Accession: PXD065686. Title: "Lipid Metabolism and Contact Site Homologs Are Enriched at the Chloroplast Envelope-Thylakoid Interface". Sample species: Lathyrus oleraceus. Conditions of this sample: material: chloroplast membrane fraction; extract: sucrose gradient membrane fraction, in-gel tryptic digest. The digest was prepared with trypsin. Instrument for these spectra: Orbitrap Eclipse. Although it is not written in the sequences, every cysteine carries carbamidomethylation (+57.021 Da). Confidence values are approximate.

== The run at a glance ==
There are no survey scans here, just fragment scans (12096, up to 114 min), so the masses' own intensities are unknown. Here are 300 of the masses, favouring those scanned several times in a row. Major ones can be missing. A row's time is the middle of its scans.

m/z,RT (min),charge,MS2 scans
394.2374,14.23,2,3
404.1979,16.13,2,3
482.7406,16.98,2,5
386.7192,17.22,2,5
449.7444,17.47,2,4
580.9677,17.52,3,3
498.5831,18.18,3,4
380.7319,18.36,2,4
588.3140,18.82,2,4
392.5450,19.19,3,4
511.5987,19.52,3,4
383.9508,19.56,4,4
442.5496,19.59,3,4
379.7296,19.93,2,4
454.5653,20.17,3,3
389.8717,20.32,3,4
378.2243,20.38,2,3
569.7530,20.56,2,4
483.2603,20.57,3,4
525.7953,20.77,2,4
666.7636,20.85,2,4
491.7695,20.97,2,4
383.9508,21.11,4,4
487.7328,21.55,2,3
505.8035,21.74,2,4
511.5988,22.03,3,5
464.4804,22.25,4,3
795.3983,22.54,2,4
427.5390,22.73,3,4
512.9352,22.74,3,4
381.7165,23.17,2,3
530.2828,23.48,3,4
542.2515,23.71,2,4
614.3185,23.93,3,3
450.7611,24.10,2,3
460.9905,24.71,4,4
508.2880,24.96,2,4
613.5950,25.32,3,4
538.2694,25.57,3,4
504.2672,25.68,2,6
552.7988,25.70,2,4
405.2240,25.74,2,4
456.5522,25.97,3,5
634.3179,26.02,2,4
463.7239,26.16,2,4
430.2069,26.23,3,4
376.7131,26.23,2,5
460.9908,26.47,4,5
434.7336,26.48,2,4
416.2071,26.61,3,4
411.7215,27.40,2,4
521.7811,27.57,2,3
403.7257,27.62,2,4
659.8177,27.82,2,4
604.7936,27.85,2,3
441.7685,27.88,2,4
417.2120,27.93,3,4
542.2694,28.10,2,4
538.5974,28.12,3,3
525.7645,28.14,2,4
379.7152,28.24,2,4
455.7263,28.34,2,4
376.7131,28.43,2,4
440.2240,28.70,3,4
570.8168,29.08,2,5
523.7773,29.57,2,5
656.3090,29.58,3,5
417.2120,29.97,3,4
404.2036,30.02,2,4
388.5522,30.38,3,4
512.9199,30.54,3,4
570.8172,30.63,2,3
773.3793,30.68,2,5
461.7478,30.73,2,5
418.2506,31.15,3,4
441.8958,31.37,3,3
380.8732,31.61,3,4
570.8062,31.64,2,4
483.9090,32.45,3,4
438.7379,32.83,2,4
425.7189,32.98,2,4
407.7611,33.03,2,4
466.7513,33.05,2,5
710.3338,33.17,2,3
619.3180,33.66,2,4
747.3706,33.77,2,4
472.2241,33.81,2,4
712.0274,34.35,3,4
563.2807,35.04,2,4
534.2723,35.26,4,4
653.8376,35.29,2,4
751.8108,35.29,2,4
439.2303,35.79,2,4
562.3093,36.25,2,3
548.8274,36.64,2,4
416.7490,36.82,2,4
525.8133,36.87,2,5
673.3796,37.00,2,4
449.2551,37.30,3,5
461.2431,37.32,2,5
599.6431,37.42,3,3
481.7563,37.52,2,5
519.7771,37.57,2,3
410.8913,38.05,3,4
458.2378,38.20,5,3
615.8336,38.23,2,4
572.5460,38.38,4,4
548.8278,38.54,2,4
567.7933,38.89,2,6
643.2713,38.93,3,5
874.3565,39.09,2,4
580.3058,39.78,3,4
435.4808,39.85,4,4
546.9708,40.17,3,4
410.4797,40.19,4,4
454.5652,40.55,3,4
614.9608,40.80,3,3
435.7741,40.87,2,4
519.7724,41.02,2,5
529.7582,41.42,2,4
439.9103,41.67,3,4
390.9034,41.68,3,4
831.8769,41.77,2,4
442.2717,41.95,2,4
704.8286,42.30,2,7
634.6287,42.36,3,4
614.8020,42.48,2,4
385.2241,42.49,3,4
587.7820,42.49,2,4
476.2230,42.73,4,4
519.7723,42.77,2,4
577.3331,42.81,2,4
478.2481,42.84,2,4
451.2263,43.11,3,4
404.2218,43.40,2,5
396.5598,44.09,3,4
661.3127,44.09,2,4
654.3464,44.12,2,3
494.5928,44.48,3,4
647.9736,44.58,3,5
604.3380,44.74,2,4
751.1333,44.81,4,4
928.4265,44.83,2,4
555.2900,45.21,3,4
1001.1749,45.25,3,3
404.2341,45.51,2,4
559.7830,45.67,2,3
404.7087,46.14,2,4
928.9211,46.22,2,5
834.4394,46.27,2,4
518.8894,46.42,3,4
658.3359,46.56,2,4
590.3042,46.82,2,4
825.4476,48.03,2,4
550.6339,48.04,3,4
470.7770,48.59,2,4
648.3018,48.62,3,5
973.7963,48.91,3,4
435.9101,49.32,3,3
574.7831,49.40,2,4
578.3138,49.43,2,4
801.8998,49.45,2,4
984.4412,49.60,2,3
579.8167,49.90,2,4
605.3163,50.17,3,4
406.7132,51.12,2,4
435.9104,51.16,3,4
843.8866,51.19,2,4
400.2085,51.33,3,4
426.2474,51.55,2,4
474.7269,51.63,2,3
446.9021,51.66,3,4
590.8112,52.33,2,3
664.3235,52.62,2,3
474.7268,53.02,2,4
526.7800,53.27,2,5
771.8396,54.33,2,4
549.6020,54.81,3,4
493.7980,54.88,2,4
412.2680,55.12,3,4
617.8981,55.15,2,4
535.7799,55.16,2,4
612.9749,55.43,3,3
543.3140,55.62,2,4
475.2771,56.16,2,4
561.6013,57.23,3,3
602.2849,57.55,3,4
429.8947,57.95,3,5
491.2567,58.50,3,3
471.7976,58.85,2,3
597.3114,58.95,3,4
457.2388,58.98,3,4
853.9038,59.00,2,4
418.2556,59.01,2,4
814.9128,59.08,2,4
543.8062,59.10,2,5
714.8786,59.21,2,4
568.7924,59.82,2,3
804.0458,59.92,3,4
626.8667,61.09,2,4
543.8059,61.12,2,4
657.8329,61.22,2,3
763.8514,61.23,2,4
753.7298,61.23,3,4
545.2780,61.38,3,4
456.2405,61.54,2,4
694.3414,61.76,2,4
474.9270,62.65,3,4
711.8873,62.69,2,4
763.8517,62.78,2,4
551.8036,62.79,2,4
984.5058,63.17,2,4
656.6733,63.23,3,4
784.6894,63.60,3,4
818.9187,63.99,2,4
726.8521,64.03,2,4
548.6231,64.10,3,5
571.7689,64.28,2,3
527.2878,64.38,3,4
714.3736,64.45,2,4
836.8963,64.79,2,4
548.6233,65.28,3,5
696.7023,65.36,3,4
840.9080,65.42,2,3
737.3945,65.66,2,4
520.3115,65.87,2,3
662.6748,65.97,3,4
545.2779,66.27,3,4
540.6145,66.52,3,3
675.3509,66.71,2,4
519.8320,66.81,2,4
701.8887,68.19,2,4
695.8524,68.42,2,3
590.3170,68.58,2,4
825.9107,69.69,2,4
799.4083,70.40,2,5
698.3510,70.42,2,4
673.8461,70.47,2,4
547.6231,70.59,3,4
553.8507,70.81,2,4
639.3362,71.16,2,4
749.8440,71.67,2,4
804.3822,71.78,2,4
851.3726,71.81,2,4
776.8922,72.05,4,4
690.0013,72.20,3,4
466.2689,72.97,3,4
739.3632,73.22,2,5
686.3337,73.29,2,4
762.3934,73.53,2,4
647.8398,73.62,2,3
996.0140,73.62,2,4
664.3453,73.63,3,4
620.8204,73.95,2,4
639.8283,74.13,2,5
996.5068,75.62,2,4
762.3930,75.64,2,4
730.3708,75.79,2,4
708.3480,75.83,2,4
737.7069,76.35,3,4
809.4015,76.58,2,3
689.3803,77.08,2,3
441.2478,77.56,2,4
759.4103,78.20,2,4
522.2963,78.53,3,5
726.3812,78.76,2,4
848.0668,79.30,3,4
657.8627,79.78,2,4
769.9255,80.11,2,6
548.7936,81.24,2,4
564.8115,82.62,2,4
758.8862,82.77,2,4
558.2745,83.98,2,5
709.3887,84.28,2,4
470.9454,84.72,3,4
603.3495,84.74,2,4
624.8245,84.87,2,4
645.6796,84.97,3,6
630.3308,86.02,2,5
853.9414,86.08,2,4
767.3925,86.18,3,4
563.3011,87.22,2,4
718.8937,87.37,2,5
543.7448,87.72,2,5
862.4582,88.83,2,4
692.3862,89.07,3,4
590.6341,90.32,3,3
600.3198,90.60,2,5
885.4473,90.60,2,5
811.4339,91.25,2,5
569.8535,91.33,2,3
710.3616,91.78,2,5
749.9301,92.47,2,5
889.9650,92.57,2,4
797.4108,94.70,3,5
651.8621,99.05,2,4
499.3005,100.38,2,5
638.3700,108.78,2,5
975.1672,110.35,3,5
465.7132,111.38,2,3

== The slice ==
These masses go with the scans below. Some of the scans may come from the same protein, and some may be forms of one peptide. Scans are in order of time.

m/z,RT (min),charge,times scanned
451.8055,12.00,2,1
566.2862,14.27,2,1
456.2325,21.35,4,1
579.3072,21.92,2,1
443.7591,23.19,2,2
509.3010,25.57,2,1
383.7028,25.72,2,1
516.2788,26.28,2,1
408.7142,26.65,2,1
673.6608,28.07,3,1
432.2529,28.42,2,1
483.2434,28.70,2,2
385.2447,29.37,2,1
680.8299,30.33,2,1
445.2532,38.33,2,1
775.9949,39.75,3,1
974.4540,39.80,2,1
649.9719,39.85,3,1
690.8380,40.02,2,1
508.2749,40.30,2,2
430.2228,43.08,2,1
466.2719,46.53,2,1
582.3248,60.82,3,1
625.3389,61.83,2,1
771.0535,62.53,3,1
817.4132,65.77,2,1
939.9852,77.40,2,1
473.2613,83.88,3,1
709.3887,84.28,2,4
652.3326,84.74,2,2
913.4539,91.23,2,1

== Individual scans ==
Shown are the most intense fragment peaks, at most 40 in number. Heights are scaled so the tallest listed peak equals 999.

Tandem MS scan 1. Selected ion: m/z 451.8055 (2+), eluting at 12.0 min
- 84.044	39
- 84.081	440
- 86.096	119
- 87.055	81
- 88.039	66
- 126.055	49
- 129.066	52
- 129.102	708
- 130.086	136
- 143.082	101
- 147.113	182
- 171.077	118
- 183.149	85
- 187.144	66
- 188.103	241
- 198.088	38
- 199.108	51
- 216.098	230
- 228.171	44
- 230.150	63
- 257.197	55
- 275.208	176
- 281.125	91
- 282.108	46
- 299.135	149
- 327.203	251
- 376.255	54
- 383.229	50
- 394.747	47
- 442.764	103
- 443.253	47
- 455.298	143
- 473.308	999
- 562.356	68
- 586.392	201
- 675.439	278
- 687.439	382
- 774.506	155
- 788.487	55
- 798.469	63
Fragment annotation: 147.113 y1+ +K, 275.208 y2+ +K, 562.356 y5+ +STV, 675.439 y6+ +L, 774.506 y7+ +V, 228.171 b2+ +KV, 129.102 y1-H2O+, 130.086 y1-NH3+, 257.197 y2-H2O+, 84.081 imm. K-NH3, 86.096 imm. L/I
Proposed peptide: KVLSTVKK (almost certain, 99%)
Probable co-eluting peptide: NTTIPTKK, 2+, precursor 451.77. Ions: 216.098 b2+, 376.255 y3+, 473.308 y4+, 586.392 y5+, 687.439 y6+, 788.487 y7+

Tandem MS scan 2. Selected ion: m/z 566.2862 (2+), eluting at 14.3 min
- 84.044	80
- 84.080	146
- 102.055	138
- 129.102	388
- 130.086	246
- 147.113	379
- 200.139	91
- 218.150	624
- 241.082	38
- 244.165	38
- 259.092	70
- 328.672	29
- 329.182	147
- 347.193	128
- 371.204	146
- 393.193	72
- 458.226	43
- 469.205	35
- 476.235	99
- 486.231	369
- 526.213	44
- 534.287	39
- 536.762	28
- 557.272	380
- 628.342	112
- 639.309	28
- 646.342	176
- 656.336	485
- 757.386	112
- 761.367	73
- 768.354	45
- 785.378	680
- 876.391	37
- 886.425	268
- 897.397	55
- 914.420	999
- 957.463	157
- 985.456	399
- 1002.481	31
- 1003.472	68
Fragment annotation: 147.113 y1+ +K, 218.150 y2+ +A, 347.193 y3+ +E, 476.235 y4+ +E, 646.342 y6+ +AV, 761.367 y7+ +D, 876.391 y8+ +D, 371.204 b3+ +RVD, 486.231 b4+ +D, 557.272 b5+ +A, 656.336 b6+ +V, 328.672 b6++, 785.378 b7+ +E, 393.193 b7++, 914.420 b8+ +E, 985.456 b9+ +A, 129.102 y1-H2O+, 130.086 y1-NH3+, 200.139 y2-H2O+, 329.182 y3-H2O+, 458.226 y4-H2O+, 469.205 b4-NH3+, 639.309 b6-NH3+, 768.354 b7-NH3+, 897.397 b8-NH3+, 628.342 a6+, 757.386 a7+, 886.425 a8+, 957.463 a9+, 241.082 internal EE-H2O, 259.092 internal EE, 84.044 imm. E-H2O, 84.080 imm. K-NH3, 102.055 imm. E
Proposed peptide: RVDDAVEEAK (almost certain, 99%)

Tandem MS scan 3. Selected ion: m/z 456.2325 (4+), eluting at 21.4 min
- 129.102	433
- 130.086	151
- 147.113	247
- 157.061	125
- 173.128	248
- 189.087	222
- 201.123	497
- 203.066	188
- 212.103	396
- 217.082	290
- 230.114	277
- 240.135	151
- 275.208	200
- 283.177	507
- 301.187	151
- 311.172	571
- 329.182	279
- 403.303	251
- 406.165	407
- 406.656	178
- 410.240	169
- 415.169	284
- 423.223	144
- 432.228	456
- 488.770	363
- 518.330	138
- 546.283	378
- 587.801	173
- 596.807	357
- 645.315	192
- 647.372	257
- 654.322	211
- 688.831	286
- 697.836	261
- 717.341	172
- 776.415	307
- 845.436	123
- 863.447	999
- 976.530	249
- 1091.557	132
Fragment annotation: 147.113 y1+ +K, 275.208 y2+ +K, 403.303 y3+ +K, 518.330 y4+ +D, 647.372 y5+ +E, 776.415 y6+ +E, 863.447 y7+ +S, 432.228 y7++, 976.530 y8+ +L, 488.770 y8++, 1091.557 y9+ +D, 546.283 y9++, 596.807 y10++ +T, 654.322 y11++ +D, 697.836 y12++ +S, 230.114 b3+ +AGT, 329.182 b4+ +V, 129.102 y1-H2O+, 130.086 y1-NH3+, 845.436 y7-H2O+, 423.223 y7-H2O++, 587.801 y10-H2O++, 645.315 y11-H2O++, 688.831 y12-H2O++, 212.103 b3-H2O+, 311.172 b4-H2O+, 410.240 b5-H2O+, 301.187 a4+, 173.128 internal TV-CO, 189.087 internal DT-CO, 201.123 internal TV, 203.066 internal SD, 217.082 internal DT
Proposed peptide: AGTVVSDTDLSEEDKKK (almost certain, 99%)

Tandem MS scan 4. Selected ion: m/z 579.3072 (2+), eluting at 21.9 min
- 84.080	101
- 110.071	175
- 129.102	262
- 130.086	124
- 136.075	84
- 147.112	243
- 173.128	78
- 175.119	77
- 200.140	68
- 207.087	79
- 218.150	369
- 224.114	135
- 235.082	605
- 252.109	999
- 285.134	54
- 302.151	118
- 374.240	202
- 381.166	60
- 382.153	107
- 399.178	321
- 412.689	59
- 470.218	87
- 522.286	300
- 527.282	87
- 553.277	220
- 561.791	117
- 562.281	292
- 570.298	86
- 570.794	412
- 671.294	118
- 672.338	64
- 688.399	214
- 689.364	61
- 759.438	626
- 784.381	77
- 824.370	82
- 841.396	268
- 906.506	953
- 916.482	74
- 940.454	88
Fragment annotation: 147.112 y1+ +K, 218.150 y2+ +A, 374.240 y4+ +GV, 688.399 y7+ +SNI, 759.438 y8+ +A, 906.506 y9+ +F, 522.286 y10++ +H, 252.109 b2+ +NH, 399.178 b3+ +F, 470.218 b4+ +A, 671.294 b6+ +SN, 784.381 b7+ +I, 841.396 b8+ +G, 940.454 b9+ +V, 129.102 y1-H2O+, 130.086 y1-NH3+, 200.140 y2-H2O+, 235.082 b2-NH3+, 381.166 b3-H2O+, 382.153 b3-NH3+, 824.370 b8-NH3+, 412.689 b8-NH3++, 224.114 a2+, 570.298 parent-H2O++, 570.794 parent-NH3++, 285.134 internal HF, 84.080 imm. K-NH3, 110.071 imm. H
Proposed peptide: NHFASNIGVAK (almost certain, 99%)

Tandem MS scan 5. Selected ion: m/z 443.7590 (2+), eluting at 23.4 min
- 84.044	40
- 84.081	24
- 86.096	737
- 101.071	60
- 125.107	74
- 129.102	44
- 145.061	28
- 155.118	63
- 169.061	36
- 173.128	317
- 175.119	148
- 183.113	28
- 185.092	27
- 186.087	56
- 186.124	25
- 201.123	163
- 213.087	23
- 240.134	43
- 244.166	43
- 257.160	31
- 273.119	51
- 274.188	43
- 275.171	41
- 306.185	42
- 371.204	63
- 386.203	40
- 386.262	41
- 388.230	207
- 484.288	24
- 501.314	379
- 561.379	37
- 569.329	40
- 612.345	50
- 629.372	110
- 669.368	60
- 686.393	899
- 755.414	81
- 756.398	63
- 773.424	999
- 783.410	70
Fragment annotation: 175.119 y1+ +R, 274.188 y2+ +V, 388.230 y3+ +N, 501.314 y4+ +I, 629.372 y5+ +Q, 686.393 y6+ +G, 773.424 y7+ +S, 201.123 b2+ +LS, 386.203 b4+ +GQ, 257.160 y2-NH3+, 371.204 y3-NH3+, 484.288 y4-NH3+, 612.345 y5-NH3+, 669.368 y6-NH3+, 755.414 y7-H2O+, 756.398 y7-NH3+, 183.113 b2-H2O+, 240.134 b3-H2O+, 173.128 a2+, 145.061 internal SG, 186.087 internal GQ, 273.119 internal SGQ, 84.044 imm. Q-NH3, 86.096 imm. L/I, 101.071 imm. Q
Proposed peptide: LSGQINVR (almost certain, 99%)

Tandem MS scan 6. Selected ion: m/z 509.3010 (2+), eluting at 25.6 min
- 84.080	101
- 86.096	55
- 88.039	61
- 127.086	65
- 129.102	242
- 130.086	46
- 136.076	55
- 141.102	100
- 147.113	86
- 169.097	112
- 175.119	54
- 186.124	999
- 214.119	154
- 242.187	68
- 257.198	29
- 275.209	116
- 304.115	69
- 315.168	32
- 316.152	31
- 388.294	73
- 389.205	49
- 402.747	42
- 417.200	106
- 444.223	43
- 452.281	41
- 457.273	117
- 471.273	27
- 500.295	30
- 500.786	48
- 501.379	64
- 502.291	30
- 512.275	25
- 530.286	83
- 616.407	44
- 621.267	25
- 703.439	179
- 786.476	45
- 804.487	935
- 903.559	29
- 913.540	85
Fragment annotation: 147.113 y1+ +K, 275.209 y2+ +K, 388.294 y3+ +L, 501.379 y4+ +I, 616.407 y5+ +D, 703.439 y6+ +S, 804.487 y7+ +T, 402.747 y7++, 903.559 y8+ +V, 452.281 y8++, 214.119 b2+ +NV, 315.168 b3+ +T, 129.102 y1-H2O+, 130.086 y1-NH3+, 257.198 y2-H2O+, 786.476 y7-H2O+, 186.124 a2+, 500.295 parent-H2O++, 500.786 parent-NH3++, 242.187 internal LK, 304.115 internal TSD, 316.152 internal SDI, 417.200 internal TSDI, 84.080 imm. K-NH3, 86.096 imm. L/I, 88.039 imm. D
Proposed peptide: NVTSDILKK (almost certain, 99%)

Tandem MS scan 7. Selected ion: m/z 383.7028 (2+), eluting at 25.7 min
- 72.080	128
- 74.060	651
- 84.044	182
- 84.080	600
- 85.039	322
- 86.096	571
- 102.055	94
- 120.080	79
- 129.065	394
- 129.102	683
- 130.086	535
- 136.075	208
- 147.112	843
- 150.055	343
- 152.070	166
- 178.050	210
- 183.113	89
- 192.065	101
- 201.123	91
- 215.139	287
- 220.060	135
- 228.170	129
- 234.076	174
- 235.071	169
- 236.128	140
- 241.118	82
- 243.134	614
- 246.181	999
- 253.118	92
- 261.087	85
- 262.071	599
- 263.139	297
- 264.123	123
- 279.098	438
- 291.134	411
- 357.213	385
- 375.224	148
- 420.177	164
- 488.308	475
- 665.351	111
Fragment annotation: -
Proposed peptide: unidentified

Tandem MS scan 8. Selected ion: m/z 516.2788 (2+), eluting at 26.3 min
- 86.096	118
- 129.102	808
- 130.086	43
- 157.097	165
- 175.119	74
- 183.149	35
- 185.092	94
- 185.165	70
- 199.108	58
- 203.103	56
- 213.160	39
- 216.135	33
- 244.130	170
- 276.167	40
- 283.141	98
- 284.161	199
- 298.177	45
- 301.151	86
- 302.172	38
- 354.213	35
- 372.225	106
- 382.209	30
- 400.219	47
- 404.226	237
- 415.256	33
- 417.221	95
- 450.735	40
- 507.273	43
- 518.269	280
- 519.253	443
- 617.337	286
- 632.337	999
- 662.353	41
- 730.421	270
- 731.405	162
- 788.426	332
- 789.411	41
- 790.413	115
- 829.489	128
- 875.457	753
Fragment annotation: 175.119 y1+ +R, 276.167 y2+ +T, 404.226 y3+ +Q, 519.253 y4+ +D, 632.337 y5+ +I, 731.405 y6+ +V, 788.426 y7+ +G, 875.457 y8+ +S, 157.097 b2+ +GV, 244.130 b3+ +S, 301.151 b4+ +G, 400.219 b5+ +V, 283.141 b4-H2O+, 382.209 b5-H2O+, 129.102 a2+, 216.135 a3+, 372.225 a5+, 507.273 parent-H2O++, 185.165 internal VI-CO, 213.160 internal VI, 86.096 imm. L/I
Proposed peptide: GVSGVIDQTR (almost certain, 99%)
Probable co-eluting peptide: TTVLVTGAGGR, 2+, precursor 516.30. Ions: 203.103 b2+, 302.172 b3+, 415.256 b4+, 417.221 y5+, 518.269 y6+, 617.337 y7+, 730.421 y8+, 829.489 y9+

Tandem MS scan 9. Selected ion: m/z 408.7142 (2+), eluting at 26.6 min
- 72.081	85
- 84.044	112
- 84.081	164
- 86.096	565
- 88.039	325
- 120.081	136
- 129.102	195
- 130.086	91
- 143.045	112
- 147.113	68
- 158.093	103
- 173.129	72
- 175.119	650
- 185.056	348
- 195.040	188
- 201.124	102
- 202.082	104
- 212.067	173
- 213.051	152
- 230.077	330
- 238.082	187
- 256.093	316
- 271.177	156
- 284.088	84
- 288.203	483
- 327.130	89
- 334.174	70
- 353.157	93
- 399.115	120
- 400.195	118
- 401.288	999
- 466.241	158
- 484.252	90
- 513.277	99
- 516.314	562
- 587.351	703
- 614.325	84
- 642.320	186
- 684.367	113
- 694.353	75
Fragment annotation: 175.119 y1+ +R, 288.203 y2+ +L, 401.288 y3+ +I, 516.314 y4+ +D, 587.351 y5+ +A, 230.077 b2+ +DN, 158.093 y1-NH3+, 271.177 y2-NH3+, 684.367 y6-NH3+, 212.067 b2-H2O+, 213.051 b2-NH3+, 284.088 b3-NH3+, 399.115 b4-NH3+, 88.039 a1+, 202.082 a2+, 86.096 imm. L/I
Proposed peptide: DNADILR (almost certain, 99%)

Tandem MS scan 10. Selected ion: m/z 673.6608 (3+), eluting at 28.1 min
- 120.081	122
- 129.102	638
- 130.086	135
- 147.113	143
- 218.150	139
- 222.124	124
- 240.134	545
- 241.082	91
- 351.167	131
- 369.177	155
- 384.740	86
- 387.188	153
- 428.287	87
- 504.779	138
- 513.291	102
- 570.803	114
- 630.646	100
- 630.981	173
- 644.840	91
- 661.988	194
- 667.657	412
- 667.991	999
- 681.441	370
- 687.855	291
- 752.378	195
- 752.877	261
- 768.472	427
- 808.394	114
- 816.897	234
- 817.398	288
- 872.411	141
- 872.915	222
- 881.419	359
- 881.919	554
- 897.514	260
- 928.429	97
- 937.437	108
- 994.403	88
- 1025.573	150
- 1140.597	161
Fragment annotation: 147.113 y1+ +K, 218.150 y2+ +A, 428.287 y4+ +PI, 681.441 y6+ +PR, 768.472 y7+ +S, 384.740 y7++, 897.514 y8+ +E, 1025.573 y9+ +Q, 513.291 y9++, 1140.597 y10+ +D, 570.803 y10++, 687.855 y12++ +SF, 752.378 y13++ +E, 816.897 y14++ +E, 881.419 y15++ +E, 630.646 y16+++ +K, 387.188 b3+ +EKE, 994.403 b8+, 129.102 y1-H2O+, 130.086 y1-NH3+, 504.779 y9-NH3++, 872.411 y15-H2O++, 240.134 b2-H2O+, 369.177 b3-H2O+, 928.429 b16-NH3++, 667.657 parent-H2O+++, 667.991 parent-NH3+++, 120.081 imm. F, 630.981 y16+++ iso1, 752.877 y13++ iso1, 817.398 y14++ iso1, 872.915 y15-H2O++ iso1, 881.919 y15++ iso1
Proposed peptide: EKEEESFDQESPRPIAK (almost certain, 99%)

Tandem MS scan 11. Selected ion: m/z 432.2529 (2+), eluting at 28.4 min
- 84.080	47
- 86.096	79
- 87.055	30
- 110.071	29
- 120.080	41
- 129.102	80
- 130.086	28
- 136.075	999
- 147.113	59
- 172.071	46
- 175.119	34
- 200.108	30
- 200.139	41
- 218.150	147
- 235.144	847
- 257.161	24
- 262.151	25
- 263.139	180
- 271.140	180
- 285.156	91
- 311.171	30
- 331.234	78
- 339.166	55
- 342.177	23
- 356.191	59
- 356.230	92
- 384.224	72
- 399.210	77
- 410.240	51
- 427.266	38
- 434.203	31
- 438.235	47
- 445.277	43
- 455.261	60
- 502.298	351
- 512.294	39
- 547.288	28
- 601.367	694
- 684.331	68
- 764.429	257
Fragment annotation: 147.113 y1+ +K, 218.150 y2+ +A, 331.234 y3+ +L, 445.277 y4+ +N, 502.298 y5+ +G, 601.367 y6+ +V, 764.429 y7+ +Y, 263.139 b2+ +VY, 129.102 y1-H2O+, 130.086 y1-NH3+, 200.139 y2-H2O+, 427.266 y4-H2O+, 235.144 a2+, 172.071 internal GN, 271.140 internal VGN, 285.156 internal GNL, 356.191 internal GNLA, 384.224 internal VGNL, 434.203 internal YVGN, 84.080 imm. K-NH3, 86.096 imm. L/I, 87.055 imm. N, 136.075 imm. Y
Proposed peptide: VYVGNLAK (almost certain, 99%)

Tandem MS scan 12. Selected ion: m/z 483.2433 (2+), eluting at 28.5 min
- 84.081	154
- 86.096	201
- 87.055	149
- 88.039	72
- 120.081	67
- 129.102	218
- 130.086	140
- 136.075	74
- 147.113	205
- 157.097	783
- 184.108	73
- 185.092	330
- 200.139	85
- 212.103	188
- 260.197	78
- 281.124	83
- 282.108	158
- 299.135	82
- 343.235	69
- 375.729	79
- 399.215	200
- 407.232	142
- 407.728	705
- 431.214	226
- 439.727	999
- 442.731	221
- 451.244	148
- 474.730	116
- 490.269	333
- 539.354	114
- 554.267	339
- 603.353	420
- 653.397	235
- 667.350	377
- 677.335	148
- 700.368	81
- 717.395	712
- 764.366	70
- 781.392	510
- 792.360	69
Fragment annotation: 147.113 y1+ +K, 260.197 y2+ +L, 407.232 y3+ +M(+15.99), 554.267 y4+ +M(+15.99), 667.350 y5+ +L, 781.392 y6+ +N, 439.727 y7++ +P, 185.092 b2+ +SP, 299.135 b3+ +N, 129.102 y1-H2O+, 130.086 y1-NH3+, 343.235 y3-CH4SO+, 490.269 y4-CH4SO+, 603.353 y5-CH4SO+, 717.395 y6-CH4SO+, 764.366 y6-NH3+, 407.728 y7-CH4SO++, 431.214 y7-NH3++, 281.124 b3-H2O+, 282.108 b3-NH3+, 157.097 a2+, 451.244 parent-CH4SO++, 474.730 parent-NH3++, 184.108 internal PN-CO, 212.103 internal PN, 84.081 imm. K-NH3, 86.096 imm. L/I, 87.055 imm. N
Proposed peptide: SPNLM(+15.99)M(+15.99)LK (almost certain, 99%)

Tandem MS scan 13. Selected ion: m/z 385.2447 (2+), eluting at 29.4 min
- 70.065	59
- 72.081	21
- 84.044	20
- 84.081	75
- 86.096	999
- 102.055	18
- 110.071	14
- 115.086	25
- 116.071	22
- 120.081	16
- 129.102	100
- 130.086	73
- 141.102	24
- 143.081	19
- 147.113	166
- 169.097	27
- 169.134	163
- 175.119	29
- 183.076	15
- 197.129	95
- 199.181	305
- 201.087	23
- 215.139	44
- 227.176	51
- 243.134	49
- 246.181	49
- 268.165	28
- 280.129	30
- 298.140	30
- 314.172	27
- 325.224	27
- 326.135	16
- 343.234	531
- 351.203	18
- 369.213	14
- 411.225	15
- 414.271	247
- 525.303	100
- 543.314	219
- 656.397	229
Fragment annotation: 147.113 y1+ +K, 246.181 y2+ +V, 343.234 y3+ +P, 414.271 y4+ +A, 543.314 y5+ +E, 656.397 y6+ +L, 227.176 b2+ +IL, 129.102 y1-H2O+, 130.086 y1-NH3+, 325.224 y3-H2O+, 525.303 y5-H2O+, 199.181 a2+, 141.102 internal AP-CO, 169.097 internal AP, 169.134 internal PV-CO, 183.076 internal EA-H2O, 197.129 internal PV, 201.087 internal EA, 215.139 internal LE-CO, 243.134 internal LE, 268.165 internal APV, 280.129 internal EAP-H2O, 298.140 internal EAP, 314.172 internal LEA, 411.225 internal LEAP, 70.065 imm. P, 72.081 imm. V, 84.044 imm. E-H2O, 84.081 imm. K-NH3, 86.096 imm. L/I, 102.055 imm. E
Proposed peptide: ILEAPVK (almost certain, 99%)

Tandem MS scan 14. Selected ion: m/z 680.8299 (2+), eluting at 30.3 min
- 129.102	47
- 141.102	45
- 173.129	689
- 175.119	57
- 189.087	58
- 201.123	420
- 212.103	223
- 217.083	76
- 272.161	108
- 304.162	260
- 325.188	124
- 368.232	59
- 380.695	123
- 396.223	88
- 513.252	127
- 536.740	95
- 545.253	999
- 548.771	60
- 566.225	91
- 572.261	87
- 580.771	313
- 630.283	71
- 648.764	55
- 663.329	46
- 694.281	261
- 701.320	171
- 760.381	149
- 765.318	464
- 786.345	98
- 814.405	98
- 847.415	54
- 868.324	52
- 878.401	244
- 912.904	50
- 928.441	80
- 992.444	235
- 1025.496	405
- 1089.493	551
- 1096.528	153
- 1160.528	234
Fragment annotation: 175.119 y1+ +R, 304.162 y2+ +E, 566.225 y4+ +M(+15.99)D, 694.281 y5+ +Q, 765.318 y6+ +A, 878.401 y7+ +L, 992.444 y8+ +N, 1089.493 y9+ +P, 545.253 y9++, 1160.528 y10+ +A, 580.771 y10++, 201.123 b2+ +TV, 272.161 b3+ +A, 630.283 y5-CH4SO+, 701.320 y6-CH4SO+, 814.405 y7-CH4SO+, 928.441 y8-CH4SO+, 1025.496 y9-CH4SO+, 513.252 y9-CH4SO++, 536.740 y9-NH3++, 548.771 y10-CH4SO++, 572.261 y10-NH3++, 173.129 a2+, 212.103 internal PN, 325.188 internal PNL, 396.223 internal APNL
Proposed peptide: TVAPNLAQM(+15.99)DER (almost certain, 99%)

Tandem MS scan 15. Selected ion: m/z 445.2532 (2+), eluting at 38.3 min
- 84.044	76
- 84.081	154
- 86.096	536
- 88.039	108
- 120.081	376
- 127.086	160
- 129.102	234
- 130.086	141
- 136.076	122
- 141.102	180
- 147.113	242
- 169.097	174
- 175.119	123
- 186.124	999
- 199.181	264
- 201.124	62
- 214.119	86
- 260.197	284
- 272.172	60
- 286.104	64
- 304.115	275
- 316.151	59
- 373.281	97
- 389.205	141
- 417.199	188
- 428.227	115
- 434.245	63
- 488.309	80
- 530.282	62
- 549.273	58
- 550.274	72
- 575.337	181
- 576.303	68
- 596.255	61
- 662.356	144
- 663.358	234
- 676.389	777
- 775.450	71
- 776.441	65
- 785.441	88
Against scan 6, the neutral mass is about 128.10 Da lighter. The peaks in common include that scan's b2+ and y1+. Shifted by that mass: that scan's y3+ to 260.197 (y2+ here), y4+ to 373.281 (y3+ here), y5+ to 488.309 (y4+ here), y6+ to 575.337 (y5+ here), y7+ to 676.389 (y6+ here).
Fragment annotation: 147.113 y1+ +K, 260.197 y2+ +L, 373.281 y3+ +I, 488.309 y4+ +D, 575.337 y5+ +S, 676.389 y6+ +T, 775.450 y7+ +V, 214.119 b2+ +NV, 129.102 y1-H2O+, 130.086 y1-NH3+, 186.124 a2+, 201.124 internal VT, 286.104 internal TSD-H2O, 304.115 internal TSD, 316.151 internal SDI, 417.199 internal TSDI, 84.081 imm. K-NH3, 86.096 imm. L/I, 88.039 imm. D
Proposed peptide: NVTSDILK (almost certain, 99%)

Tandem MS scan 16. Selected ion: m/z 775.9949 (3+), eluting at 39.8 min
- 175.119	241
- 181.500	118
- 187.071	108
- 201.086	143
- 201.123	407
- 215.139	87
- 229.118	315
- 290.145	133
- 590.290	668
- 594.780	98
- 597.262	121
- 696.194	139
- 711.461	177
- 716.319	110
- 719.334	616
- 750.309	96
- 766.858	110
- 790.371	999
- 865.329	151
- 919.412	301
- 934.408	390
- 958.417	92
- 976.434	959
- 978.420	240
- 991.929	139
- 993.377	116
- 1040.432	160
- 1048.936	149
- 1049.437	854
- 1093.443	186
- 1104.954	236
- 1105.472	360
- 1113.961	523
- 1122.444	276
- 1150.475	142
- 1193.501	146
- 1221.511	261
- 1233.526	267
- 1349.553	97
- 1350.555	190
Fragment annotation: 175.119 y1+ +R, 290.145 y2+ +D, 590.290 y5+ +SNV, 719.334 y6+ +E, 790.371 y7+ +A, 919.412 y8+ +E, 976.434 y9+ +G, 1105.472 y10+ +E, 1233.526 y12+ +GA, 934.408 y17++, 991.929 y18++ +D, 1049.437 y19++ +D, 1113.961 y20++ +E, 229.118 b2+ +VE, 716.319 b6+, 978.420 b8+ +FD, 1093.443 b9+ +N(+0.98), 1150.475 b10+ +G, 1221.511 b11+ +A, 1350.555 b12+ +E, 958.417 y9-H2O+, 1040.432 y19-H2O++, 1104.954 y20-H2O++, 201.123 a2+, 187.071 internal EG, 201.086 internal AE
Proposed peptide: VEDDTRFDN(+0.98)GAEGEAESNVDR (almost certain, 99%)

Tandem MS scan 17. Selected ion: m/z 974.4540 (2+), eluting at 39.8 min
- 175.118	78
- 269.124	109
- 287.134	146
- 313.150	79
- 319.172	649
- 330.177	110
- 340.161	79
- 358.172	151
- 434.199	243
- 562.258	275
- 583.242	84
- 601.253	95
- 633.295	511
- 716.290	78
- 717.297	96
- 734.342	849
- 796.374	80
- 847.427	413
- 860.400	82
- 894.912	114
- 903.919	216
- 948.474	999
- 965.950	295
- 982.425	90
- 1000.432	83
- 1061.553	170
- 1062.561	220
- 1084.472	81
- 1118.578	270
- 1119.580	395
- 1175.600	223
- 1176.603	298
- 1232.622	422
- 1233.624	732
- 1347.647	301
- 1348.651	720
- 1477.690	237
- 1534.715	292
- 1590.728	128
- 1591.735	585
Fragment annotation: 175.118 y1+ +R, 319.172 y3+ +GS, 434.199 y4+ +D, 562.258 y5+ +Q, 633.295 y6+ +A, 734.342 y7+ +T, 847.427 y8+ +L, 948.474 y9+ +T, 1061.553 y10+ +I, 1118.578 y11+ +G, 1175.600 y12+ +G, 1232.622 y13+ +G, 1347.647 y14+ +D, 1590.728 y17+ +GGE, 287.134 b4+, 358.172 b5+ +A, 601.253 b8+ +GGE, 716.290 b9+ +D, 1000.432 b13+, 269.124 b4-H2O+, 340.161 b5-H2O+, 583.242 b8-H2O+, 982.425 b13-H2O+, 330.177 a5+, 1062.561 y10+ iso1, 1176.603 y12+ iso1
Proposed peptide: AASGAGGEDGGGITLTAQDGSR (almost certain, 99%)

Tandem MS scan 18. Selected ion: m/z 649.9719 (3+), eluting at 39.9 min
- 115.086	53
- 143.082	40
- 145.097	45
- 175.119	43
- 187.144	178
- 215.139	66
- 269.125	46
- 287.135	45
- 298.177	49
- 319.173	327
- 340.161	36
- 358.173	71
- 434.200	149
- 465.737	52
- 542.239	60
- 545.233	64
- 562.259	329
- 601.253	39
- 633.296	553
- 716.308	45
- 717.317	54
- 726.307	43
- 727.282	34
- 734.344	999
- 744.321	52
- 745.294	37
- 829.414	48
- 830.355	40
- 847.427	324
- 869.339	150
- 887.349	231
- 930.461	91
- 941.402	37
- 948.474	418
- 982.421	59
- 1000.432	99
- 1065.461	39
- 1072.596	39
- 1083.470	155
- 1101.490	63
Same neutral mass as scan 17, in a different charge state and at about the same time. Shared peaks include that scan's y1+, y3+, y4+, y5+, y6+, y7+, y8+ and y9+.
Fragment annotation: 175.119 y1+ +R, 319.173 y3+ +GS, 434.200 y4+ +D, 562.259 y5+ +Q, 633.296 y6+ +A, 734.344 y7+ +T, 847.427 y8+ +L, 948.474 y9+ +T, 143.082 b2+ +AA, 287.135 b4+ +SG, 358.173 b5+ +A, 601.253 b8+ +GGE, 887.349 b12+, 1000.432 b13+ +I, 1101.490 b14+ +T, 545.233 y5-NH3+, 717.317 y7-NH3+, 829.414 y8-H2O+, 930.461 y9-H2O+, 465.737 y9-H2O++, 269.125 b4-H2O+, 340.161 b5-H2O+, 869.339 b12-H2O+, 982.421 b13-H2O+, 1083.470 b14-H2O+, 115.086 a2+, 187.144 internal IT-CO, 215.139 internal IT
Proposed peptide: AASGAGGEDGGGITLTAQDGSR (almost certain, 99%)

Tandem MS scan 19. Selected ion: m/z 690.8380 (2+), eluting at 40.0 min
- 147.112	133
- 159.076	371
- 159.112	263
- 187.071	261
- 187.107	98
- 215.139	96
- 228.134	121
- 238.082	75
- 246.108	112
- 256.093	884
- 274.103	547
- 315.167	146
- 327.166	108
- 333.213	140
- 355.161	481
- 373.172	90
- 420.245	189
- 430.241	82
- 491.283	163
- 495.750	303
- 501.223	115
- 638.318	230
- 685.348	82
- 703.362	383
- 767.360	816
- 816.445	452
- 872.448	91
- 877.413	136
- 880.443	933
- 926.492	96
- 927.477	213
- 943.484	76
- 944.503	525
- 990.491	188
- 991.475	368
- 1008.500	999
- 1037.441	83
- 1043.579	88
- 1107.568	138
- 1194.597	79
Fragment annotation: 147.112 y1+ +K, 333.213 y3+ +SV, 420.245 y4+ +S, 491.283 y5+ +A, 638.318 y6+ +M(+15.99), 767.360 y7+ +E, 880.443 y8+ +I, 1008.500 y9+ +Q, 1107.568 y10+ +V, 1194.597 y11+ +S, 187.071 b2+ +DA, 274.103 b3+ +S, 373.172 b4+ +V, 703.362 y7-CH4SO+, 816.445 y8-CH4SO+, 944.503 y9-CH4SO+, 990.491 y9-H2O+, 991.475 y9-NH3+, 495.750 y9-H2O++, 1043.579 y10-CH4SO+, 256.093 b3-H2O+, 355.161 b4-H2O+, 159.076 a2+, 246.108 a3+, 159.112 internal SV-CO, 187.107 internal SV, 228.134 internal VQ, 315.167 internal SVQ
Proposed peptide: DASVQIEM(+15.99)ASSVK (almost certain, 99%)

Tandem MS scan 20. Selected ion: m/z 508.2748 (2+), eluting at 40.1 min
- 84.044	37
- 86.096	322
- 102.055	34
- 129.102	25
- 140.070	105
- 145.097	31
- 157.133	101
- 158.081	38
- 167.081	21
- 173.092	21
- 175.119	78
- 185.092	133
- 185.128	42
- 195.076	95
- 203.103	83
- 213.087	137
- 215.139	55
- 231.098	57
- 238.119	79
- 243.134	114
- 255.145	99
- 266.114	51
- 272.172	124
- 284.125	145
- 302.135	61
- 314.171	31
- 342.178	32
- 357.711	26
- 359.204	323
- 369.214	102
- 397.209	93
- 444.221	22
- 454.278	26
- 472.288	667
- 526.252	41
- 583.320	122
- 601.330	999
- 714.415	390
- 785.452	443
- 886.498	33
Fragment annotation: 175.119 y1+ +R, 272.172 y2+ +P, 359.204 y3+ +S, 472.288 y4+ +L, 601.330 y5+ +E, 714.415 y6+ +L, 357.711 y6++, 785.452 y7+ +A, 886.498 y8+ +T, 231.098 b2+ +ET, 302.135 b3+ +A, 255.145 y2-NH3+, 342.178 y3-NH3+, 454.278 y4-H2O+, 583.320 y5-H2O+, 213.087 b2-H2O+, 284.125 b3-H2O+, 397.209 b4-H2O+, 526.252 b5-H2O+, 102.055 a1+, 203.103 a2+, 145.097 internal TA-CO, 157.133 internal AL-CO, 167.081 internal SP-H2O, 173.092 internal TA, 185.092 internal SP, 185.128 internal AL, 215.139 internal LE-CO, 243.134 internal LE, 314.171 internal ALE, 84.044 imm. E-H2O, 86.096 imm. L/I
Proposed peptide: ETALELSPR (almost certain, 99%)

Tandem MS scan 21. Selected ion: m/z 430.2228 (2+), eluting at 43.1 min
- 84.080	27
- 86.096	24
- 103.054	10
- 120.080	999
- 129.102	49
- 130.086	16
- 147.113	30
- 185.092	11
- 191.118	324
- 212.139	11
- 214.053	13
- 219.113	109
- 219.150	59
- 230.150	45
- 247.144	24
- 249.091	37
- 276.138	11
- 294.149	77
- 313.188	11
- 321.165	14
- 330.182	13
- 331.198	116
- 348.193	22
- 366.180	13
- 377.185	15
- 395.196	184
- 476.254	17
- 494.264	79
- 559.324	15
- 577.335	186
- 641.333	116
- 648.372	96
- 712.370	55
Fragment annotation: 147.113 y1+ +K, 294.149 y2+ +M(+15.99), 395.196 y3+ +T, 494.264 y4+ +V, 641.333 y5+ +F, 712.370 y6+ +A, 219.113 b2+ +FA, 366.180 b3+ +F, 129.102 y1-H2O+, 130.086 y1-NH3+, 230.150 y2-CH4SO+, 276.138 y2-H2O+, 331.198 y3-CH4SO+, 377.185 y3-H2O+, 476.254 y4-H2O+, 577.335 y5-CH4SO+, 648.372 y6-CH4SO+, 191.118 a2+, 219.150 internal FV-CO, 247.144 internal FV, 249.091 internal TM(+15.99), 330.182 internal FVT-H2O, 348.193 internal FVT, 84.080 imm. K-NH3, 120.080 imm. F
Proposed peptide: FAFVTM(+15.99)K (almost certain, 99%)

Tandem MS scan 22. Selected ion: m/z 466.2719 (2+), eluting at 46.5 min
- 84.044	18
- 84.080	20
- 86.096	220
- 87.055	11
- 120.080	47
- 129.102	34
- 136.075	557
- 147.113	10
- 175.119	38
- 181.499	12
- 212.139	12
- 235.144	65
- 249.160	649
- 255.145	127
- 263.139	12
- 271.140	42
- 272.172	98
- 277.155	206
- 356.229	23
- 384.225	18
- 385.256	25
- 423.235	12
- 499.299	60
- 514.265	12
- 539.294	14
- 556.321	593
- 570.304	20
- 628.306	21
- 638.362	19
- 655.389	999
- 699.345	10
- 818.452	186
Fragment annotation: 175.119 y1+ +R, 272.172 y2+ +P, 385.256 y3+ +I, 499.299 y4+ +N, 556.321 y5+ +G, 655.389 y6+ +V, 818.452 y7+ +Y, 277.155 b2+ +LY, 255.145 y2-NH3+, 539.294 y5-NH3+, 638.362 y6-NH3+, 249.160 a2+, 235.144 internal YV-CO, 263.139 internal YV, 271.140 internal VGN, 384.225 internal VGNI, 86.096 imm. L/I, 87.055 imm. N, 136.075 imm. Y
Proposed peptide: LYVGNIPR (almost certain, 99%)

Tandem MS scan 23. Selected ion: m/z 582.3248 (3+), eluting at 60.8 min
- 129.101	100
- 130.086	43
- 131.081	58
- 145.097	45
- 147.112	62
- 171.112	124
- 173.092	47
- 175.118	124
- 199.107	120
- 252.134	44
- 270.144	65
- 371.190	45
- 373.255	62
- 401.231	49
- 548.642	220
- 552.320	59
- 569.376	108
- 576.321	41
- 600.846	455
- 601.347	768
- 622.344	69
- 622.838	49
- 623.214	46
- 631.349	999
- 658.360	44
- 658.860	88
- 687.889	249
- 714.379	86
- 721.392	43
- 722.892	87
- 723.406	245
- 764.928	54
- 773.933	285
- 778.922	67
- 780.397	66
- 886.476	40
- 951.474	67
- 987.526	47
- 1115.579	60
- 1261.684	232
Fragment annotation: 147.112 y1+ +K, 721.392 y6+, 1261.684 y11+, 631.349 y11++, 687.889 y12++ +L, 723.406 y13++ +A, 773.933 y14++ +T, 548.642 y15+++ +P, 199.107 b2+ +TP, 371.190 b4+ +TA, 129.101 y1-H2O+, 130.086 y1-NH3+, 622.344 y11-H2O++, 622.838 y11-NH3++, 764.928 y14-H2O++, 171.112 a2+, 576.321 parent-H2O+++, 145.097 internal TA-CO, 173.092 internal TA, 252.134 internal PTA-H2O, 270.144 internal PTA
Proposed peptide: TPTALPSSLRPTFTQK (highly likely, 90%)

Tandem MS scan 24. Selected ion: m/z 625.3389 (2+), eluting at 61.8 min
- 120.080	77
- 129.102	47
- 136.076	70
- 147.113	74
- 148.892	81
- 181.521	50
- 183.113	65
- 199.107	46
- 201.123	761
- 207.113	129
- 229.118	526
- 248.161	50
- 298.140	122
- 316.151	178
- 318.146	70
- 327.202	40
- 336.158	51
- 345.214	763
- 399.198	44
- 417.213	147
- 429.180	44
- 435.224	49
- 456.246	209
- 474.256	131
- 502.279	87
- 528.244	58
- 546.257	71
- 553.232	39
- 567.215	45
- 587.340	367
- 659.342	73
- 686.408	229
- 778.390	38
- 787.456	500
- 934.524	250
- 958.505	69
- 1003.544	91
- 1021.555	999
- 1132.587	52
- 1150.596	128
Fragment annotation: 147.113 y1+ +K, 248.161 y2+ +T, 345.214 y3+ +P, 474.256 y4+ +E, 587.340 y5+ +L, 686.408 y6+ +V, 787.456 y7+ +T, 934.524 y8+ +F, 1021.555 y9+ +S, 1150.596 y10+ +E, 229.118 b2+ +VE, 316.151 b3+ +S, 129.102 y1-H2O+, 327.202 y3-H2O+, 456.246 y4-H2O+, 1003.544 y9-H2O+, 502.279 y9-H2O++, 1132.587 y10-H2O+, 298.140 b3-H2O+, 546.257 b5-H2O+, 201.123 a2+, 199.107 internal PT, 318.146 internal SFT-H2O, 336.158 internal SFT, 435.224 internal SFTV, 120.080 imm. F
Proposed peptide: VESFTVLEPTK (almost certain, 99%)

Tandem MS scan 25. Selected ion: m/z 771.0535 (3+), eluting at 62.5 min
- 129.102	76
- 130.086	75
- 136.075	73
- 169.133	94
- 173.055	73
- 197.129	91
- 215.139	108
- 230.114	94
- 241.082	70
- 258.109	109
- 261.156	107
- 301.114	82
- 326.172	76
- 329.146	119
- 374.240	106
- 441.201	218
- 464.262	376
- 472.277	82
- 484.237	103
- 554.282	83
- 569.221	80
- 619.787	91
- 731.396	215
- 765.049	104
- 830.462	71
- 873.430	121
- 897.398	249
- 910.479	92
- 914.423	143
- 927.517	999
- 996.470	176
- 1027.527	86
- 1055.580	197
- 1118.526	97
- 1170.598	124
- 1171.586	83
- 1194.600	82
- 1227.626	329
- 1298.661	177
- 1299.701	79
Fragment annotation: 261.156 y2+ +NK, 374.240 y3+ +L, 731.396 y6+ +EDI, 830.462 y7+ +V, 927.517 y8+ +P, 464.262 y8++, 1055.580 y10+ +GA, 1170.598 y11+ +N(+0.98), 1227.626 y12+ +G, 1298.661 y13+ +A, 1027.527 y20++, 258.109 b2+ +QE, 329.146 b3+ +A, 914.423 b8+, 129.102 y1-H2O+, 130.086 y1-NH3+, 241.082 b2-NH3+, 569.221 b5-NH3+, 897.398 b8-NH3+, 996.470 b9-NH3+, 619.787 b12-H2O++, 230.114 a2+, 765.049 parent-H2O+++, 169.133 internal PV-CO, 173.055 internal GN(+0.98), 197.129 internal PV, 301.114 internal AGN(+0.98)G, 326.172 internal PVE, 441.201 internal PVED, 554.282 internal PVEDI
Proposed peptide: QEAQEKAEVAGN(+0.98)GAPVEDILNK (almost certain, 98%)

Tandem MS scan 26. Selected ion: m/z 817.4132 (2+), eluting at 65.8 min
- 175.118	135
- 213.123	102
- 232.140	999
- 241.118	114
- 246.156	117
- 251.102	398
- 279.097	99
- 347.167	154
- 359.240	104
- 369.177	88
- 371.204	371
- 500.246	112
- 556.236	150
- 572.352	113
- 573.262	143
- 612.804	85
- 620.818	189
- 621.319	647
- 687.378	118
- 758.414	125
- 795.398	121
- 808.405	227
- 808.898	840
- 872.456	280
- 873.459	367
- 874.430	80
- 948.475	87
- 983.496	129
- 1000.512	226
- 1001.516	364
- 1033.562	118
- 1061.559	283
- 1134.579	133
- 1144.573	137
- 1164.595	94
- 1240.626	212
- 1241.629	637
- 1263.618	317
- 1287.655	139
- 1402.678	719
Fragment annotation: 175.118 y1+ +R, 232.140 y2+ +G, 347.167 y3+ +D, 573.262 y5+ +PE, 874.430 y8+ +STI, 1134.579 y10+ +LF, 1263.618 y11+ +E, 371.204 b3+ +RVD, 500.246 b4+ +E, 948.475 b8+, 1061.559 b9+ +I, 1287.655 b11+ +PE, 1402.678 b12+ +D, 556.236 y5-NH3+, 1033.562 a9+, 808.405 parent-H2O++, 808.898 parent-NH3++
Proposed peptide: RVDELFSTIPEDGR (almost certain, 99%)

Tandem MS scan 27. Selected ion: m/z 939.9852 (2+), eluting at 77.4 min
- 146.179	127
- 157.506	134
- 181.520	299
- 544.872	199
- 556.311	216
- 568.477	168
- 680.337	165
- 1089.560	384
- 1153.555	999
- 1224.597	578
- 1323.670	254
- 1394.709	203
Fragment annotation: 1153.555 y11+, 1224.597 y12+ +A, 1323.670 y13+ +V, 1394.709 y14+ +A, 556.311 b6+, 1089.560 y11-CH4SO+
Proposed peptide: GITVNAVAPGFIASDM(+15.99)TAK (about even, 60%)

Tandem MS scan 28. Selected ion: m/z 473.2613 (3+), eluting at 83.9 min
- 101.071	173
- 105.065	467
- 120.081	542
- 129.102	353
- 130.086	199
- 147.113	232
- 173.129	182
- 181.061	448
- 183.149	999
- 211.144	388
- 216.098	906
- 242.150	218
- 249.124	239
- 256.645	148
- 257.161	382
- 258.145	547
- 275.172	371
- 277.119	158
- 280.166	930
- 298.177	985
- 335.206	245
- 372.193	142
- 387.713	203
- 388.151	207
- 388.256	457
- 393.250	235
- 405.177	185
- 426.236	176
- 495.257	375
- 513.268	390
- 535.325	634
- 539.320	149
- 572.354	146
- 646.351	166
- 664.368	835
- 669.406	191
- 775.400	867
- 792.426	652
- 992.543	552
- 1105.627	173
Fragment annotation: 147.113 y1+ +K, 275.172 y2+ +Q, 388.256 y3+ +L, 535.325 y4+ +F, 664.368 y5+ +E, 792.426 y6+ +Q, 992.543 y8+ +SI, 1105.627 y9+ +L, 216.098 b2+ +SQ, 426.236 b4+ +PL, 513.268 b5+ +S, 129.102 y1-H2O+, 130.086 y1-NH3+, 257.161 y2-H2O+, 258.145 y2-NH3+, 646.351 y5-H2O+, 775.400 y6-NH3+, 387.713 y6-H2O++, 495.257 b5-H2O+, 183.149 internal PL-CO, 211.144 internal PL, 242.150 internal IQ, 249.124 internal EF-CO, 277.119 internal EF, 280.166 internal PLS-H2O, 298.177 internal PLS, 405.177 internal QEF, 539.320 internal PLSIQ, 101.071 imm. Q, 120.081 imm. F
Proposed peptide: SQPLSIQEFLQK (almost certain, 99%)

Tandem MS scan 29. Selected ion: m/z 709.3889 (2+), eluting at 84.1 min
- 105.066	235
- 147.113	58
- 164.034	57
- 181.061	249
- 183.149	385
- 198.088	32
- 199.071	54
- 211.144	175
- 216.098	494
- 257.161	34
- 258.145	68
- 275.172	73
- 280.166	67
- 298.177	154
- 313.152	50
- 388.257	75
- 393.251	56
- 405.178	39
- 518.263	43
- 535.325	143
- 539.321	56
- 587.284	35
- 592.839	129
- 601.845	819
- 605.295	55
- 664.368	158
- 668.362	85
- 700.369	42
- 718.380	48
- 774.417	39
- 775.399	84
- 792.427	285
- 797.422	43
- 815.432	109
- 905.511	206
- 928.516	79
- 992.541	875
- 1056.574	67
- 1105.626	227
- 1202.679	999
Same neutral mass as scan 28, at another charge and at about the same time. Shared peaks include scan 28's y1+, y2+, y3+, y4+, y5+, y6+, y8+ and y9+.
Fragment annotation: 147.113 y1+ +K, 275.172 y2+ +Q, 388.257 y3+ +L, 535.325 y4+ +F, 664.368 y5+ +E, 792.427 y6+ +Q, 905.511 y7+ +I, 992.541 y8+ +S, 1105.626 y9+ +L, 1202.679 y10+ +P, 601.845 y10++, 216.098 b2+ +SQ, 313.152 b3+ +P, 257.161 y2-H2O+, 258.145 y2-NH3+, 774.417 y6-H2O+, 775.399 y6-NH3+, 592.839 y10-H2O++, 198.088 b2-H2O+, 199.071 b2-NH3+, 183.149 internal PL-CO, 211.144 internal PL, 280.166 internal PLS-H2O, 298.177 internal PLS, 405.178 internal QEF, 518.263 internal IQEF, 539.321 internal PLSIQ, 668.362 internal PLSIQE
Proposed peptide: SQPLSIQEFLQK (almost certain, 99%)

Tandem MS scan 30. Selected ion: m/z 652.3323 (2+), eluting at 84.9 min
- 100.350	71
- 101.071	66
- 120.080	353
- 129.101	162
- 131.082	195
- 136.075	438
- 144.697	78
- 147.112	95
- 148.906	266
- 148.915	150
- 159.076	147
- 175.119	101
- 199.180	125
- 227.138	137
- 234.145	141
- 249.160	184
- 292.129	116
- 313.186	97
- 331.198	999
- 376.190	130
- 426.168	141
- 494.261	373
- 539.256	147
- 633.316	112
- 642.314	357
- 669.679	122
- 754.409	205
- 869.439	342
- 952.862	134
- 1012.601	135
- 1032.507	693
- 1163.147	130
Fragment annotation: 147.112 y1+ +K, 234.145 y2+ +S, 331.198 y3+ +P, 494.261 y4+ +Y, 754.409 y6+ +FL, 869.439 y7+ +D, 1032.507 y8+ +Y, 159.076 b2+ +SA, 129.101 y1-H2O+, 313.186 y3-H2O+, 131.082 a2+, 376.190 internal DFL, 426.168 internal YDF, 120.080 imm. F, 136.075 imm. Y
Proposed peptide: SAIYDFLYPSK (almost certain, 99%)

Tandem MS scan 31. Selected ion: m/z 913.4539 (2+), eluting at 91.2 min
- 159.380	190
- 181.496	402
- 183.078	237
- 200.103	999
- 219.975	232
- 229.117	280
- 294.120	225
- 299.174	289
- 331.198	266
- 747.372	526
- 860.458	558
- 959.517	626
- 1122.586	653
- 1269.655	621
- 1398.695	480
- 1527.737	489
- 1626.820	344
Fragment annotation: 331.198 y3+ +SPK, 747.372 y6+ +TWE, 860.458 y7+ +I, 959.517 y8+ +V, 1122.586 y9+ +Y, 1269.655 y10+ +F, 1398.695 y11+ +E, 1527.737 y12+ +E, 1626.820 y13+ +V, 200.103 b2+ +AQ, 299.174 b3+ +V, 183.078 b2-NH3+, 229.117 internal VE
Proposed peptide: AQVEEFYVITWESPK (almost certain, 99%)

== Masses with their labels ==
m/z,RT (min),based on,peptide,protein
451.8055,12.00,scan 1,KVLSTVKK,Chloroplast protein import component Toc159 (Q9LKR1)
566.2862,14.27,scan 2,RVDDAVEEAK,GPI inositol-deacylase (A0A9D4WHG6)
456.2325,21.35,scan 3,AGTVVSDTDLSEEDKKK,Chloroplast protein import component Toc159 (Q9LKR1)
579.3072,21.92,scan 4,NHFASNIGVAK,rpoC1
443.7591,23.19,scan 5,LSGQINVR,Chloroplast protein import component Toc159 (Q9LKR1)
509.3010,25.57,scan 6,NVTSDILKK,Small ribosomal subunit protein cS22 (A0A9D4WWD3)
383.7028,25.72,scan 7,not assigned,-
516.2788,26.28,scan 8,GVSGVIDQTR,GPI inositol-deacylase (A0A9D4WHG6)
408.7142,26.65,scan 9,DNADILR,NADP-dependent oxidoreductase domain-containing protein (A0A9D4W998)
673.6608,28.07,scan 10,EKEEESFDQESPRPIAK,Chloroplast protein import component Toc159 (Q9LKR1)
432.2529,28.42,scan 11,VYVGNLAK,Small ribosomal subunit protein cS22 (A0A9D4WWD3)
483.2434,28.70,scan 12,SPNLM(+15.99)M(+15.99)LK,"Rhodanese-like domain-containing protein 4A, chloroplastic (A0A9D4Y122)"
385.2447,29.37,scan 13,ILEAPVK,TATC
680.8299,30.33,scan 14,TVAPNLAQM(+15.99)DER,"NADH dehydrogenase [ubiquinone] iron-sulfur protein 1, mitochondrial (A0A9D4WSZ6)"
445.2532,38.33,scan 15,NVTSDILK,Small ribosomal subunit protein cS22 (A0A9D4WWD3)
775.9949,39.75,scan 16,VEDDTRFDN(+0.98)GAEGEAESNVDR,Chloroplast protein import component Toc159 (Q9LKR1)
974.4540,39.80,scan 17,AASGAGGEDGGGITLTAQDGSR,Chloroplast protein import component Toc159 (Q9LKR1)
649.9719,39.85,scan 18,AASGAGGEDGGGITLTAQDGSR,Chloroplast protein import component Toc159 (Q9LKR1)
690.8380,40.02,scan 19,DASVQIEM(+15.99)ASSVK,AIG1-type G domain-containing protein (A0A9D4WIU8)
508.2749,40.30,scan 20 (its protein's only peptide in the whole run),ETALELSPR,Embryo defective 1273 (A0A9D4W8Z4) (rests on one peptide)
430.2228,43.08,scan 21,FAFVTM(+15.99)K,Small ribosomal subunit protein cS22 (A0A9D4WWD3)
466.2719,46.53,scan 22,LYVGNIPR,Small ribosomal subunit protein cS22 (A0A9D4WWD3)
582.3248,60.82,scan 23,TPTALPSSLRPTFTQK,"NADH dehydrogenase [ubiquinone] iron-sulfur protein 1, mitochondrial (A0A9D4WSZ6)"
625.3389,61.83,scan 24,VESFTVLEPTK,Dolichyl-diphosphooligosaccharide--protein glycosyltransferase subunit 1 (A0A9D4WD63)
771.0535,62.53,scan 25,QEAQEKAEVAGN(+0.98)GAPVEDILNK,NAD(P)-binding domain-containing protein (A0A9D4ZZT6)
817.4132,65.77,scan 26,RVDELFSTIPEDGR,NAD(P)-binding domain-containing protein (A0A9D4ZZT6)
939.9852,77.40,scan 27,GITVNAVAPGFIASDM(+15.99)TAK (uncertain),"3-oxoacyl-[acyl-carrier-protein] reductase (A0A9D5AFT2), if the peptide is right"
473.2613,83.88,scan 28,SQPLSIQEFLQK,NAD(P)-binding domain-containing protein (A0A9D4ZZT6)
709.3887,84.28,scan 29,SQPLSIQEFLQK,NAD(P)-binding domain-containing protein (A0A9D4ZZT6)
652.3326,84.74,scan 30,SAIYDFLYPSK,TATC
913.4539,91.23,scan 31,AQVEEFYVITWESPK,"Photosystem I reaction center subunit II, chloroplastic (A0A9D4XR09)"

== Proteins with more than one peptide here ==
- Scans 1, 3, 5, 10, 16, 17 and 18: 6 peptides of Chloroplast protein import component Toc159 (Q9LKR1). These scans cover residues 61-77, 519-539, 686-707, 743-759, 898-905 and 1426-1433 of its 1469 residues.
- Scans 2 and 8: 2 peptides of GPI inositol-deacylase (KIW84_050019, A0A9D4WHG6). These scans cover residues 103-112 and 161-170 of its 315 residues.
- Scans 6, 11, 15, 21 and 22: 5 peptides of Small ribosomal subunit protein cS22 (KIW84_055717, A0A9D4WWD3). These scans cover residues 64-71, 105-111 and 164-180 of its 249 residues.
- Scans 13 and 30: 2 peptides of Sec-independent protein translocase protein TATC, chloroplastic (TATC, Q94G17). These scans cover residues 105-115 and 161-167 of its 353 residues.
- Scans 14 and 23: 2 peptides of NADH dehydrogenase [ubiquinone] iron-sulfur protein 1, mitochondrial (KIW84_053522, A0A9D4WSZ6). These scans cover residues 684-711 of its 747 residues.
- Scans 25, 26, 28 and 29: 3 peptides of NAD(P)-binding domain-containing protein (KIW84_075688, A0A9D4ZZT6). These scans cover residues 254-265, 343-356 and 386-407 of its 503 residues.